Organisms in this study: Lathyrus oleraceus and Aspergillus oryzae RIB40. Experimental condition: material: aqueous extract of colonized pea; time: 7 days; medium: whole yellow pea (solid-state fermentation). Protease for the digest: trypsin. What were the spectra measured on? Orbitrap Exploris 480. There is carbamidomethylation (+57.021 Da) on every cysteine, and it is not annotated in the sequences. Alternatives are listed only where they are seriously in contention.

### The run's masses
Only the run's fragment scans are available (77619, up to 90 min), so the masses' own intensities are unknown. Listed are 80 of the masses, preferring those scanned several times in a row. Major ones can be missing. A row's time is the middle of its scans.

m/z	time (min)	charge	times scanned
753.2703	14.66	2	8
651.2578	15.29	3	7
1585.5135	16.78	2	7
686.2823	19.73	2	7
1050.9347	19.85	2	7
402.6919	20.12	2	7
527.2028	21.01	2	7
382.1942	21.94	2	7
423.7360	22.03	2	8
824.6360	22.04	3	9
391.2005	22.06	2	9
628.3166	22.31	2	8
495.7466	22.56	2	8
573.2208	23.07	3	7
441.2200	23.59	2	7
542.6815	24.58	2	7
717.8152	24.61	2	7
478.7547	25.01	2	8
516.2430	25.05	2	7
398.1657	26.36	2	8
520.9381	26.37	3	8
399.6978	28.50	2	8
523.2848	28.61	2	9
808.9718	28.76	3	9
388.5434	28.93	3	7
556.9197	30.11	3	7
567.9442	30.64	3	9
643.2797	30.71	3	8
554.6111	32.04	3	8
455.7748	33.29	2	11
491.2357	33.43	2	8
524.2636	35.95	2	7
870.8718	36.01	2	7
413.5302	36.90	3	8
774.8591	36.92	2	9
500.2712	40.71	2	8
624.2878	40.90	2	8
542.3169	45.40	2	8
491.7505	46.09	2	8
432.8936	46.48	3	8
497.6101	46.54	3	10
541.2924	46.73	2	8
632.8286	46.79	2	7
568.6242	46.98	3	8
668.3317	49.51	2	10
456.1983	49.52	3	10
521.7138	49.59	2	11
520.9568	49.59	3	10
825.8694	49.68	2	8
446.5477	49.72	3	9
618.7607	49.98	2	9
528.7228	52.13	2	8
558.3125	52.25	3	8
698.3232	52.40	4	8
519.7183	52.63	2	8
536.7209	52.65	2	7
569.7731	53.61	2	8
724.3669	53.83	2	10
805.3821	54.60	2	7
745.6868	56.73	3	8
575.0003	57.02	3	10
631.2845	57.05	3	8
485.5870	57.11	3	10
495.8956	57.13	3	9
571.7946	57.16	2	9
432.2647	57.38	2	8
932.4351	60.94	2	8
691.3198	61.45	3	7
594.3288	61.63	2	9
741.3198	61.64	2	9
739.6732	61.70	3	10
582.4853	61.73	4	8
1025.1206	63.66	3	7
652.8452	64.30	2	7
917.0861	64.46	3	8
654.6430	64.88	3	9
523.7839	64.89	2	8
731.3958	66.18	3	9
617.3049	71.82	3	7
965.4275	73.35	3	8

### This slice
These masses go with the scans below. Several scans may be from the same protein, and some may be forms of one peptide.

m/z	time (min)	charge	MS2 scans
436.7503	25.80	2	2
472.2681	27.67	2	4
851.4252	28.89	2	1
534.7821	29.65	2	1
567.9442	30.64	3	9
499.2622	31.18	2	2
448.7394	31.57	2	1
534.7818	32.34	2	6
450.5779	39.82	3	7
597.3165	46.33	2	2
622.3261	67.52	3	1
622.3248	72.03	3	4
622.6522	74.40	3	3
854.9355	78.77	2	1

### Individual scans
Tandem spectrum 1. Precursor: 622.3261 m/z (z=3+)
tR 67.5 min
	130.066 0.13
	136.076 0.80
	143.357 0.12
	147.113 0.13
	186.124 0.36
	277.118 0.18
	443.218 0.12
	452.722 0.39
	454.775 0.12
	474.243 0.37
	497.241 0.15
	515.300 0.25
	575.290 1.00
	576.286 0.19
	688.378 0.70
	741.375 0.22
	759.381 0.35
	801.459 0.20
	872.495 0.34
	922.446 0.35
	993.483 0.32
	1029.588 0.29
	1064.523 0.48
Putative peptide: RDLTWSYAALLTANNR (90%)
Source protein: Glucoamylase (glaA, P36914)
Peak labels: 136.08 -> imm(Y) | 452.72 -> b7-H2O++ | 474.24 -> y4 | 497.24 -> b8++ | 575.29 -> y5 | 688.38 -> y6 | 741.38 -> b6-H2O | 759.38 -> b6 | 801.46 -> y7 | 872.50 -> y8 | 922.45 -> b7 | 993.48 -> b8 | 1064.52 -> b9

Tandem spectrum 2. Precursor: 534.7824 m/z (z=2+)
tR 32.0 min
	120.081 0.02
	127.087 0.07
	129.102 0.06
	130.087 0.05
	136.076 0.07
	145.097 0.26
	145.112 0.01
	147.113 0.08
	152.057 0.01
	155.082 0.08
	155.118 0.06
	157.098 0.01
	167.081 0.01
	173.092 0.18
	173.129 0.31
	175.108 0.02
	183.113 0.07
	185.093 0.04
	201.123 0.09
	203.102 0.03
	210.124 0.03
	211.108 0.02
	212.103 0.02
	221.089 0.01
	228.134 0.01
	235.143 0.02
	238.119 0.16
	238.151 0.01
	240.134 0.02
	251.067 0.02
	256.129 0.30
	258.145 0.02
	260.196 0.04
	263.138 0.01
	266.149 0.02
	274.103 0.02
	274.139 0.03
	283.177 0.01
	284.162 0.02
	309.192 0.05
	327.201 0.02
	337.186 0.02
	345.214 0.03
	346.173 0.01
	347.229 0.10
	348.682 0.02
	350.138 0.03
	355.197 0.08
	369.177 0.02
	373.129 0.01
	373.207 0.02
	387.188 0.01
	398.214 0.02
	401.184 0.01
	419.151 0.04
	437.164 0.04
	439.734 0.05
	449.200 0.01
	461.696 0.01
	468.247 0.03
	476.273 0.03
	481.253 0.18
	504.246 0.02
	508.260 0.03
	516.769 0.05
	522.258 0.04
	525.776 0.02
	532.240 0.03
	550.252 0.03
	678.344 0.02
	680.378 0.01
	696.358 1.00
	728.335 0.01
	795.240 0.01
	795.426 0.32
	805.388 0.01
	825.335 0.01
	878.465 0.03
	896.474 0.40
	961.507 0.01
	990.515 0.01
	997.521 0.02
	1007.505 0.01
Putative peptide: ATTVYGESIK (99%)
Source protein: Glucoamylase (glaA, P36914)
Peak labels: 129.10 -> y1-H2O | 130.09 -> y1-NH3 | 136.08 -> imm(Y) | 145.10 -> a2 | 147.11 -> y1 | 155.08 -> b2-H2O | 173.09 -> b2 | 173.13 -> int TV-CO | 175.11 -> int TT-CO | 183.11 -> int TV-H2O | 185.09 -> int TT-H2O | 201.12 -> int TV | 203.10 -> int TT | 235.14 -> int VY-CO | 256.13 -> b3-H2O | 258.15 -> y5-H2O++ | 260.20 -> y2 | 263.14 -> int VY | 274.10 -> int GES | 274.14 -> b3 | 345.21 -> a4 | 347.23 -> y3 | 348.68 -> y6++ | 350.14 -> int YGE | 355.20 -> b4-H2O | 373.21 -> b4 | 387.19 -> int GESI | 398.21 -> y7++ | 437.16 -> int YGES | 439.73 -> y8-H2O++ | 449.20 -> int VYGE | 476.27 -> y4 | 525.78 -> parent-H2O++ | 678.34 -> y6-H2O | 696.36 -> y6 | 795.43 -> y7 | 878.47 -> y8-H2O | 896.47 -> y8 | 997.52 -> y9

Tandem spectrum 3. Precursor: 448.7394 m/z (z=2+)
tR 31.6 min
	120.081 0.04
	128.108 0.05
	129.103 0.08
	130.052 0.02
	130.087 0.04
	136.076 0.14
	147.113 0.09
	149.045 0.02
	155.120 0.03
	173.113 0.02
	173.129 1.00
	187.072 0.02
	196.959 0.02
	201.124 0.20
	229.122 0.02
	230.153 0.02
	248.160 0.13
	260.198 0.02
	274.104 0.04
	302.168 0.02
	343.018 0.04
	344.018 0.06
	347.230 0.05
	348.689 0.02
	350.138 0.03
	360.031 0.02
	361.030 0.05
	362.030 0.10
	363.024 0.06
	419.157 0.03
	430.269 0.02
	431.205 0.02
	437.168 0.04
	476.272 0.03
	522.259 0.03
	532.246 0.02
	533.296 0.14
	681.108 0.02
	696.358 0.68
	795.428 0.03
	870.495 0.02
Against scan 2, this peptide measures about 172.09 Da lighter. Shared peaks include that scan's y1, y2, y3, y4, y6 and y7. Shifted by that mass: that scan's b4 to 201.12 (b2 here).
Putative peptide: TVYGESIK (99%)
Source protein: Glucoamylase (glaA, P36914)
Peak labels: 129.10 -> y1-H2O | 130.09 -> y1-NH3 | 136.08 -> imm(Y) | 147.11 -> y1 | 173.13 -> a2 | 187.07 -> int GE | 201.12 -> b2 | 260.20 -> y2 | 274.10 -> int GES | 347.23 -> y3 | 350.14 -> int YGE | 437.17 -> int YGES | 476.27 -> y4 | 532.25 -> b5-H2O | 533.30 -> y5 | 696.36 -> y6 | 795.43 -> y7

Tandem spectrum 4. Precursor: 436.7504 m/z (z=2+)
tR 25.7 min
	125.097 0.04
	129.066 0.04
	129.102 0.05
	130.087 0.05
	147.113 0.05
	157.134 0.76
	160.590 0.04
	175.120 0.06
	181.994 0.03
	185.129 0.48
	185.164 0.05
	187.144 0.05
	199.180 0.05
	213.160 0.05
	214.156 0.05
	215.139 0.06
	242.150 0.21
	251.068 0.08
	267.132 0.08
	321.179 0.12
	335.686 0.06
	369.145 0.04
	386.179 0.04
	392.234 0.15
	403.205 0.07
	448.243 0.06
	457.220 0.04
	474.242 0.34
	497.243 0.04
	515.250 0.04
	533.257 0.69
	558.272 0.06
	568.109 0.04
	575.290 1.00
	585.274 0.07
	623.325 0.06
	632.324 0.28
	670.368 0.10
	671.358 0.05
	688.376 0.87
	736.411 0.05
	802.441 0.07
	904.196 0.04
Against scan 1, the neutral mass is about 992.47 Da lighter. The peaks in common include that scan's y4, y5 and y6.
Putative peptide: ALLTANNR (99%)
Source protein: Glucoamylase (glaA, P36914)
Peak labels: 157.13 -> a2 | 175.12 -> y1 | 185.13 -> b2 | 187.14 -> int LT-CO | 215.14 -> int LT | 335.69 -> y6-H2O++ | 386.18 -> y3-NH3 | 403.21 -> y3 | 457.22 -> y4-NH3 | 474.24 -> y4 | 575.29 -> y5 | 670.37 -> y6-H2O | 688.38 -> y6

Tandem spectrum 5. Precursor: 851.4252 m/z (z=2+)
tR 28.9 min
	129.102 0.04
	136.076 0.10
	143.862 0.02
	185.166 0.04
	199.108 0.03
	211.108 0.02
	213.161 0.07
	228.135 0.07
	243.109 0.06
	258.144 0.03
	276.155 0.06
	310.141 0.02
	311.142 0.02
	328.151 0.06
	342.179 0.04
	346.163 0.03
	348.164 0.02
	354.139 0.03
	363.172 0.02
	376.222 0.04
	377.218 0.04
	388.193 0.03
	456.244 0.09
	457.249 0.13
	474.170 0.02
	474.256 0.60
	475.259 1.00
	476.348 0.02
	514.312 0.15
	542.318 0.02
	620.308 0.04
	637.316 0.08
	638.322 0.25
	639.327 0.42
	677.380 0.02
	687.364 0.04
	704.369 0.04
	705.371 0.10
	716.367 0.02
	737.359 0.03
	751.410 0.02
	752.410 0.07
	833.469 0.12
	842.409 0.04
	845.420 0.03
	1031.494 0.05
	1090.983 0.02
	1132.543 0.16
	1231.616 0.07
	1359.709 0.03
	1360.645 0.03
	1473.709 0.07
Putative peptide: VQNGAVTWESDPNRK as its M+1 isotope (99%)
Source protein: Glucoamylase (glaA, P36914)
Peak labels: 129.10 -> y1-H2O | 211.11 -> b2-NH3 | 228.14 -> b2 | 342.18 -> b3 | 514.31 -> y4 | 716.37 -> y6 | 737.36 -> y13++ | 842.41 -> parent-NH3++ | 845.42 -> y7 | 1031.49 -> y8 | 1132.54 -> y9 | 1231.62 -> y10 | 1473.71 -> y13

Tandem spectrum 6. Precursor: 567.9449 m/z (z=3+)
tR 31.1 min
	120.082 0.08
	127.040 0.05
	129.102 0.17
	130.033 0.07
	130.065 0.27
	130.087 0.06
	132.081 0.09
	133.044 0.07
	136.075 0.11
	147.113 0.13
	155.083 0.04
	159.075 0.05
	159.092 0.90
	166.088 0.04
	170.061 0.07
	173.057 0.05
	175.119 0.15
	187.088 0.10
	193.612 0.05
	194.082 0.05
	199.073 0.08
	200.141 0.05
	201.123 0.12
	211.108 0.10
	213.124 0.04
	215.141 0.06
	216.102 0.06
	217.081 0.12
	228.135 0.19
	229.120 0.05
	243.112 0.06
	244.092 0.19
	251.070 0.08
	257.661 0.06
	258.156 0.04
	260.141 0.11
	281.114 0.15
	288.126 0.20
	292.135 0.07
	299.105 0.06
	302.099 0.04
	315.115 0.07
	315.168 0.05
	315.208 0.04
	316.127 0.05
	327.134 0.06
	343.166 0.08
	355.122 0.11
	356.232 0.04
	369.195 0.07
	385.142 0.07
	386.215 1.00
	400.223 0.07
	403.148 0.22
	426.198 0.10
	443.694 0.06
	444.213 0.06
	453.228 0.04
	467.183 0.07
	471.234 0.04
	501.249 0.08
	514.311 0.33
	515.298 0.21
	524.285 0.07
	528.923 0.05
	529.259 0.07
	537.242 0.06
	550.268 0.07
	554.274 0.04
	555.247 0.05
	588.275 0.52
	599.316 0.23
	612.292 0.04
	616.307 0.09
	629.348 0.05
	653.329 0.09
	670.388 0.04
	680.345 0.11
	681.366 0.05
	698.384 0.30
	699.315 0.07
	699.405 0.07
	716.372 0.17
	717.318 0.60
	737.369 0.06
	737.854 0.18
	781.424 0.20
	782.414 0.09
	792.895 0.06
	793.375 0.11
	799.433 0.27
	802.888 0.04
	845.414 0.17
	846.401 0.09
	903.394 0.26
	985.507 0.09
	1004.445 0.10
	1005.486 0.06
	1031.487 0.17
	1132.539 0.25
Putative peptide: VQN[Deamidated]GAVTWESDPNRK (98%)
Source protein: Glucoamylase (glaA, P36914)
Peak labels: 129.10 -> y1-H2O | 130.09 -> y1-NH3 | 147.11 -> y1 | 159.09 -> imm(W) | 200.14 -> a2 | 211.11 -> b2-NH3 | 228.14 -> b2 | 244.09 -> int N[Deamidated]GA | 257.66 -> y4++ | 315.17 -> y5++ | 327.13 -> int DPN | 343.17 -> b3 | 514.31 -> y4 | 616.31 -> y10++ | 629.35 -> y5 | 653.33 -> b7-H2O | 680.35 -> y12++ | 716.37 -> y6 | 737.85 -> y13++ | 793.38 -> y14-NH3++ | 845.41 -> y7 | 1031.49 -> y8 | 1132.54 -> y9

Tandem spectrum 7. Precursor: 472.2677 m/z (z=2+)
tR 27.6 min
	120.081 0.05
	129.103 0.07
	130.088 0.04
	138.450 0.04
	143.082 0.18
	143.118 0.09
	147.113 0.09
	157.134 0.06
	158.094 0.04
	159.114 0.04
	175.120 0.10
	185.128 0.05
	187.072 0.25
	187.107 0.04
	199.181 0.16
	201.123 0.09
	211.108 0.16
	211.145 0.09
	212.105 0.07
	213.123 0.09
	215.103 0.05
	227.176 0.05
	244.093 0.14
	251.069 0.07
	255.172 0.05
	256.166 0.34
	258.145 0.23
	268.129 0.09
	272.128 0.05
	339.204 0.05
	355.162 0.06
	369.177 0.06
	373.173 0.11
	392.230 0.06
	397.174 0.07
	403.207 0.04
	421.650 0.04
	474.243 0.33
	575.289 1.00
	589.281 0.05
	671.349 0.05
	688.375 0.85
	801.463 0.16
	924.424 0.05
Against scan 4, the neutral mass is about 71.03 Da heavier. The peaks in common include scan 4's y1, y3, y4, y5 and y6. Moved by the same mass: scan 4's b2 to 256.17 (b3 here).
Putative peptide: AALLTANNR (99%)
Source protein: Glucoamylase (glaA, P36914)
Peak labels: 143.08 -> b2 | 157.13 -> int AL-CO | 158.09 -> y1-NH3 | 175.12 -> y1 | 185.13 -> int AL | 199.18 -> int LL-CO | 227.18 -> int LL | 256.17 -> b3 | 392.23 -> y7-H2O++ | 403.21 -> y3 | 474.24 -> y4 | 575.29 -> y5 | 671.35 -> y6-NH3 | 688.38 -> y6 | 801.46 -> y7

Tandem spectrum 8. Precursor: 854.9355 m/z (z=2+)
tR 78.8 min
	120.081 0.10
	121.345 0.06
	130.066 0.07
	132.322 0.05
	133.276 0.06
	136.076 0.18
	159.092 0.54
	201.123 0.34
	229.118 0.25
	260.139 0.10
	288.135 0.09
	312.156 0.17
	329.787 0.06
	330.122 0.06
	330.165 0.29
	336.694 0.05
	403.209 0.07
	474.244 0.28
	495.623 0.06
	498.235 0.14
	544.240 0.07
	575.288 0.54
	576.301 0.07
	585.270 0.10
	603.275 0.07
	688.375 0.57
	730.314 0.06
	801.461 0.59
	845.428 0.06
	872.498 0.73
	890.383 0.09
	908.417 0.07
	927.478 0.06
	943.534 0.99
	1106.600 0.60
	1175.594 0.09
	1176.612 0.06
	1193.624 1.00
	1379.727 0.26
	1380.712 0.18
Relative to scan 1, this peptide measures about 156.10 Da lighter. The peaks in common include scan 1's y4, y5, y6, y7 and y8. Moved by the same mass: that scan's b6 to 603.28 (b5 here), b9 to 908.42 (b8 here).
Putative peptide: DLTWSYAALLTANNR (99%)
Source protein: Glucoamylase (glaA, P36914)
Peak labels: 136.08 -> imm(Y) | 159.09 -> imm(W) | 201.12 -> a2 | 229.12 -> b2 | 260.14 -> int TW-CO | 288.14 -> int TW | 312.16 -> b3-H2O | 330.17 -> b3 | 403.21 -> y3 | 474.24 -> y4 | 498.24 -> b4-H2O | 575.29 -> y5 | 585.27 -> b5-H2O | 603.28 -> b5 | 688.38 -> y6 | 801.46 -> y7 | 872.50 -> y8 | 908.42 -> b8 | 943.53 -> y9 | 1106.60 -> y10 | 1176.61 -> y11-NH3 | 1193.62 -> y11 | 1379.73 -> y12

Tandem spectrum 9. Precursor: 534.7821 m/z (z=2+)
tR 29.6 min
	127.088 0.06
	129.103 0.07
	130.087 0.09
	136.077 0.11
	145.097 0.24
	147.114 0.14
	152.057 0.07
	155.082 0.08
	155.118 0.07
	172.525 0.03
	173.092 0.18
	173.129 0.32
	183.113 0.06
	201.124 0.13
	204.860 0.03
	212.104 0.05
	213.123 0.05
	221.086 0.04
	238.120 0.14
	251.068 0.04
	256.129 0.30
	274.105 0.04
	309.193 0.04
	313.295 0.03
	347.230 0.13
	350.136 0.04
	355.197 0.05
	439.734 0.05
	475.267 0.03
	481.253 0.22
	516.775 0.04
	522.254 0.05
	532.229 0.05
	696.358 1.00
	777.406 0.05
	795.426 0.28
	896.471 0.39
The same precursor as scan 2, but 2 min earlier. The peaks in common include scan 2's b2, y1, y3, y6, y7 and y8.
Putative peptide: ATTVYGESIK (99%)
Source protein: Glucoamylase (glaA, P36914)
Peak labels: 129.10 -> y1-H2O | 130.09 -> y1-NH3 | 136.08 -> imm(Y) | 145.10 -> a2 | 147.11 -> y1 | 155.08 -> b2-H2O | 173.09 -> b2 | 173.13 -> int TV-CO | 183.11 -> int TV-H2O | 201.12 -> int TV | 256.13 -> b3-H2O | 274.11 -> int GES | 347.23 -> y3 | 350.14 -> int YGE | 355.20 -> b4-H2O | 439.73 -> y8-H2O++ | 696.36 -> y6 | 795.43 -> y7 | 896.47 -> y8

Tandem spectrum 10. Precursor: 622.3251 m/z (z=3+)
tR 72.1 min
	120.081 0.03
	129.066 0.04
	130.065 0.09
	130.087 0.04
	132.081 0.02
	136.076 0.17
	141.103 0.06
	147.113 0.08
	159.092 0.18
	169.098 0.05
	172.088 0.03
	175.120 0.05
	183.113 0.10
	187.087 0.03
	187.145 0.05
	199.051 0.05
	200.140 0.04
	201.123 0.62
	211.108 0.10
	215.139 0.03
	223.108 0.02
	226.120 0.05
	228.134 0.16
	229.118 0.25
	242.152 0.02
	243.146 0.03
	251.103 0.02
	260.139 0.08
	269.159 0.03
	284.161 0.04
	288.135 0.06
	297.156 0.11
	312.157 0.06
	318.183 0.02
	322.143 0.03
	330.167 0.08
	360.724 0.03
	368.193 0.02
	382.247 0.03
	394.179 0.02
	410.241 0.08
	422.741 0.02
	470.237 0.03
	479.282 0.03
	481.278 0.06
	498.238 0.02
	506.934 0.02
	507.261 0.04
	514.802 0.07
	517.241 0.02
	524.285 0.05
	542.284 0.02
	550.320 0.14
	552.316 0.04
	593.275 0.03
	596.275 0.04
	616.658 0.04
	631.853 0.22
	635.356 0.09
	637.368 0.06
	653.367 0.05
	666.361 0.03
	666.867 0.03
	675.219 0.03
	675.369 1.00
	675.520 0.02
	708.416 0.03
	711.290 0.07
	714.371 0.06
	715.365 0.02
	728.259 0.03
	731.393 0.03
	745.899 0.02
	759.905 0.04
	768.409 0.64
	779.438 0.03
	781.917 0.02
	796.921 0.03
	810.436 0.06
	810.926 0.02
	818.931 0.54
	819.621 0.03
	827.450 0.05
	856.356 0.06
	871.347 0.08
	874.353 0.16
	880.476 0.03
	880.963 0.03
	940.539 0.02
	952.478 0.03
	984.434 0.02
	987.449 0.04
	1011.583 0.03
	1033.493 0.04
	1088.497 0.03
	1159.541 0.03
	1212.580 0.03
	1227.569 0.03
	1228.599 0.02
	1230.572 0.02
Compared with scan 8, the neutral mass is about 156.10 Da heavier. Recurring here: scan 8's b2 and b3. Shifted by that mass: scan 8's y5 to 731.39 (y6 here).
Putative peptide: DLTWSYAALLTANNRR (99%)
Source protein: Glucoamylase (glaA, P36914)
Peak labels: 136.08 -> imm(Y) | 159.09 -> imm(W) | 175.12 -> y1 | 187.15 -> int LT-CO | 201.12 -> a2 | 211.11 -> b2-H2O | 215.14 -> int LT | 223.11 -> int SY-CO | 229.12 -> b2 | 251.10 -> int SY | 260.14 -> int TW-CO | 288.14 -> int TW | 312.16 -> b3-H2O | 322.14 -> int SYA | 330.17 -> b3 | 422.74 -> y7++ | 479.28 -> y8++ | 498.24 -> b4-H2O | 514.80 -> y9++ | 542.28 -> y4-NH3 | 550.32 -> y10++ | 616.66 -> parent-NH3+++ | 631.85 -> y11++ | 666.36 -> y12-H2O++ | 666.87 -> y12-H2O++ isotope | 675.37 -> y12++ | 714.37 -> y6-NH3 | 731.39 -> y6 | 768.41 -> y13++ | 818.93 -> y14++ | 827.45 -> y7-NH3 | 940.54 -> y8-NH3

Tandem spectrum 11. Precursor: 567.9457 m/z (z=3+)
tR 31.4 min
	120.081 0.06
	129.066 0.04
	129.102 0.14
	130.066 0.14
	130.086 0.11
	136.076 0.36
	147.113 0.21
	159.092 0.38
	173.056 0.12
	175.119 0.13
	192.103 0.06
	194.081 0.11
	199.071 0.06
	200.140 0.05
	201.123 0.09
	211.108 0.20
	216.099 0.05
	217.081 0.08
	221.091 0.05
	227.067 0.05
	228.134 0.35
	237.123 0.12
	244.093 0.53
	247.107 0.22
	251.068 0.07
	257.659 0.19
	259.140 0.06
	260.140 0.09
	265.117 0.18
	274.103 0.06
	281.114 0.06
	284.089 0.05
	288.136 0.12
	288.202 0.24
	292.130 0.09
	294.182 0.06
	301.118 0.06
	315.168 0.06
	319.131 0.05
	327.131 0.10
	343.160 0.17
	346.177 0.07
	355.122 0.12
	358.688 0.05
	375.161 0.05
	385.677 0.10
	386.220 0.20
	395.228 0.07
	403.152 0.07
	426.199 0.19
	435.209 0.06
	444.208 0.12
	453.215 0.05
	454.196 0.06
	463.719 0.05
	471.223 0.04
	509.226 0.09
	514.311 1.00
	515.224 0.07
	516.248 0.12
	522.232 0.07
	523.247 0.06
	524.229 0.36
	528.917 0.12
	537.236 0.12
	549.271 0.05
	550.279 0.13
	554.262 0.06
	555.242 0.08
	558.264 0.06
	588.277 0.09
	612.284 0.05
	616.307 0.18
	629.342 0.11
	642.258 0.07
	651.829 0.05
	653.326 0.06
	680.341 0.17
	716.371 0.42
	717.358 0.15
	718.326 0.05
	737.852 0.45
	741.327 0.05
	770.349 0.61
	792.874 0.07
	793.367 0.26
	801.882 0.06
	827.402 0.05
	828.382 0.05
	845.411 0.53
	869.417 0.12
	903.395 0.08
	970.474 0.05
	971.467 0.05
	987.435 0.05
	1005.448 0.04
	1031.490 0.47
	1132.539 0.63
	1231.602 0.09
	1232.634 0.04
The same precursor as scan 6 and at about the same time. The peaks in common include scan 6's y5++, y6, y7, y8, y9, y10++, y12++ and y13++.
Putative peptide: VQN[Deamidated]GAVTWESDPNRK (99%)
Source protein: Glucoamylase (glaA, P36914)
Peak labels: 129.07 -> int GA | 129.10 -> y1-H2O | 130.09 -> y1-NH3 | 147.11 -> y1 | 159.09 -> imm(W) | 173.06 -> int N[Deamidated]G | 199.07 -> int ES-H2O | 200.14 -> a2 | 201.12 -> int VT | 211.11 -> b2-NH3 | 216.10 -> int QN[Deamidated]-CO | 217.08 -> int ES | 228.13 -> b2 | 244.09 -> int QN[Deamidated] | 257.66 -> y4++ | 260.14 -> int TW-CO | 288.14 -> int TW | 315.17 -> y5++ | 327.13 -> int DPN | 343.16 -> b3 | 358.69 -> y6++ | 453.22 -> b5-H2O | 454.20 -> b5-NH3 | 471.22 -> b5 | 514.31 -> y4 | 516.25 -> y8++ | 558.26 -> y9-NH3++ | 616.31 -> y10++ | 629.34 -> y5 | 651.83 -> y11++ | 653.33 -> b7-H2O | 680.34 -> y12++ | 716.37 -> y6 | 737.85 -> y13++ | 792.87 -> y14-H2O++ | 793.37 -> y14-NH3++ | 801.88 -> y14++ | 827.40 -> y7-H2O | 828.38 -> y7-NH3 | 845.41 -> y7 | 1031.49 -> y8 | 1132.54 -> y9 | 1231.60 -> y10

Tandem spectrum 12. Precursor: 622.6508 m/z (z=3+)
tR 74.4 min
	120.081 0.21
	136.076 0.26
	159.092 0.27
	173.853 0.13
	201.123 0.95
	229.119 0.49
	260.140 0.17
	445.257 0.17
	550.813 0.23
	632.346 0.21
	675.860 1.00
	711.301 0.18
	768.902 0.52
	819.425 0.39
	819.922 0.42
Compared with scan 10, this peptide measures about 0.98 Da heavier. The peaks in common include that scan's b2. Moved by the same mass, divided by the ion's charge: that scan's y10++ to 550.81, y11++ to 632.35, y12++ to 675.86, y13++ to 768.90, y14++ to 819.43.
Putative peptide: DLTWSYAALLTAN[Deamidated]NRR (55%) / DLTWSYAALLTANN[Deamidated]RR (30%)
Source protein: Glucoamylase (glaA, P36914)
Peak labels (top candidate): 136.08 -> imm(Y) | 159.09 -> imm(W) | 201.12 -> a2 | 229.12 -> b2 | 550.81 -> y10++ | 632.35 -> y11++ | 675.86 -> y12++ | 768.90 -> y13++ | 819.43 -> y14++ | 819.92 -> y14++ isotope

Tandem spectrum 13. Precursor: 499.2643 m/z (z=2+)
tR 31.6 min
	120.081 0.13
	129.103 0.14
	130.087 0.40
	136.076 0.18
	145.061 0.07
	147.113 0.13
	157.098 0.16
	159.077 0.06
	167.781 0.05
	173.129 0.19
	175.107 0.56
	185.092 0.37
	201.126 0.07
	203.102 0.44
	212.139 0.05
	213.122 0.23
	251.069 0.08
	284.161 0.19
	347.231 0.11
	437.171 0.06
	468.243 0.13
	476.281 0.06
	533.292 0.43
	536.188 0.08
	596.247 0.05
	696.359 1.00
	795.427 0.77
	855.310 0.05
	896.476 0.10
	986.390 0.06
Relative to scan 9, the neutral mass is about 71.04 Da lighter. The peaks in common include that scan's y1, y3, y6, y7 and y8.
Putative peptide: TTVYGESIK (99%)
Source protein: Glucoamylase (glaA, P36914)
Peak labels: 129.10 -> y1-H2O | 130.09 -> y1-NH3 | 136.08 -> imm(Y) | 147.11 -> y1 | 173.13 -> int TV-CO | 175.11 -> a2 | 185.09 -> b2-H2O | 201.13 -> int TV | 203.10 -> b2 | 284.16 -> b3-H2O | 347.23 -> y3 | 437.17 -> int YGES | 533.29 -> y5 | 696.36 -> y6 | 795.43 -> y7 | 896.48 -> y8

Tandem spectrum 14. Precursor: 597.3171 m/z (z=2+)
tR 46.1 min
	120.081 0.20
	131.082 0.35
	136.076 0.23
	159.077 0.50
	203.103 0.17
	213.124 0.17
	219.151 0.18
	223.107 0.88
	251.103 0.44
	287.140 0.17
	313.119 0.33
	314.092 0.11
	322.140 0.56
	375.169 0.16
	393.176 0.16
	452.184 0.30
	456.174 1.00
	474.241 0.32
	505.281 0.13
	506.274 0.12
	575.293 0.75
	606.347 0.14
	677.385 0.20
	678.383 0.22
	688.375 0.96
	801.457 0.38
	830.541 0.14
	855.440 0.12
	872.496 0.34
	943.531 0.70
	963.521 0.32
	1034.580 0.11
Relative to scan 7, the neutral mass is about 250.10 Da heavier. Shared peaks include scan 7's y4, y5, y6 and y7. Moved by the same mass: that scan's b2 to 393.18 (b4 here).
Putative peptide: SYAALLTANNR (99%)
Source protein: Glucoamylase (glaA, P36914)
Peak labels: 136.08 -> imm(Y) | 223.11 -> a2 | 251.10 -> b2 | 322.14 -> b3 | 375.17 -> b4-H2O | 393.18 -> b4 | 474.24 -> y4 | 575.29 -> y5 | 688.38 -> y6 | 801.46 -> y7 | 872.50 -> y8 | 943.53 -> y9

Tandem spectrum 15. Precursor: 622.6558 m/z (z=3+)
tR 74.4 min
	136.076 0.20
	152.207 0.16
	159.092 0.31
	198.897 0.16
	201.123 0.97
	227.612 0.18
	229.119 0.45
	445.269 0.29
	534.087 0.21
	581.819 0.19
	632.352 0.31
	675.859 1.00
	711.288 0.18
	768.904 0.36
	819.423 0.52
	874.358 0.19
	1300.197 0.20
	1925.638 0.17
Relative to scan 10, the neutral mass is about 0.99 Da heavier. The peaks in common include scan 10's b2. Moved by the same mass, divided by the ion's charge: that scan's y11++ to 632.35, y12++ to 675.86, y13++ to 768.90, y14++ to 819.42.
Putative peptide: DLTWSYAALLTAN[Deamidated]NRR (75%) / DLTWSYAALLTANN[Deamidated]RR (10%)
Source protein: Glucoamylase (glaA, P36914)
Peak labels (top candidate): 136.08 -> imm(Y) | 159.09 -> imm(W) | 201.12 -> a2 | 229.12 -> b2 | 445.27 -> y3 | 632.35 -> y11++ | 675.86 -> y12++ | 768.90 -> y13++ | 819.42 -> y14++

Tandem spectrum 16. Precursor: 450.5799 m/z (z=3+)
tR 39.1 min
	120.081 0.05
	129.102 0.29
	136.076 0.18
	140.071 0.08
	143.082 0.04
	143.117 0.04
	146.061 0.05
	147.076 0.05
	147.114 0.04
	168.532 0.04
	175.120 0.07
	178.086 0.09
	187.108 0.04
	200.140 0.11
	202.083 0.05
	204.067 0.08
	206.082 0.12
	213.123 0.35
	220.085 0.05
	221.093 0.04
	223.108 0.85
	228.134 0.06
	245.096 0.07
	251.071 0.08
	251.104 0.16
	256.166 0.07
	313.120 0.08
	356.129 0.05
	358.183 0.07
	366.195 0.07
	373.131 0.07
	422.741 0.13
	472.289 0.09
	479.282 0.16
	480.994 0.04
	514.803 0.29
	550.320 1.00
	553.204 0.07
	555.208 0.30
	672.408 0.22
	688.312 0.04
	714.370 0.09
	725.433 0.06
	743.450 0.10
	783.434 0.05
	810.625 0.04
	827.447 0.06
Against scan 10, the neutral mass is about 515.24 Da lighter. Recurring here: that scan's y1, y7++, y8++, y9++ and y10++.
Putative peptide: SYAALLTANNRR (99%)
Source protein: Glucoamylase (glaA, P36914)
Peak labels: 136.08 -> imm(Y) | 143.08 -> int AA | 175.12 -> y1 | 223.11 -> a2 | 251.10 -> b2 | 256.17 -> int AAL | 366.20 -> y6++ | 422.74 -> y7++ | 479.28 -> y8++ | 514.80 -> y9++ | 550.32 -> y10++ | 714.37 -> y6-NH3 | 827.45 -> y7-NH3

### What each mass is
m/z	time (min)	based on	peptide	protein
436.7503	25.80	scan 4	ALLTANNR	glaA
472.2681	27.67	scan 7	AALLTANNR	glaA
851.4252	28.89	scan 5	VQNGAVTWESDPNRK as its M+1 isotope	glaA
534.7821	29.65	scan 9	ATTVYGESIK	glaA
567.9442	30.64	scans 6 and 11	VQN[Deamidated]GAVTWESDPNRK	glaA
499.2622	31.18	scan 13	TTVYGESIK	glaA
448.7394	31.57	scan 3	TVYGESIK	glaA
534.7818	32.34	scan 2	ATTVYGESIK	glaA
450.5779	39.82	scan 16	SYAALLTANNRR	glaA
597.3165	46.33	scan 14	SYAALLTANNR	glaA
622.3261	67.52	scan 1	RDLTWSYAALLTANNR	glaA
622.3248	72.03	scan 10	DLTWSYAALLTANNRR	glaA
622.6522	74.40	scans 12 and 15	DLTWSYAALLTAN[Deamidated]NRR (site uncertain)	glaA
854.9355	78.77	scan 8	DLTWSYAALLTANNR	glaA

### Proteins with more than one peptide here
- Scans 1, 2, 3, 4, 5, 6, 7, 8, 9, 10, 11, 12, 13, 14, 15 and 16: 11 peptides of Glucoamylase (glaA, P36914). These scans cover residues 439-455, 520-529 and 579-593 of its 612 residues.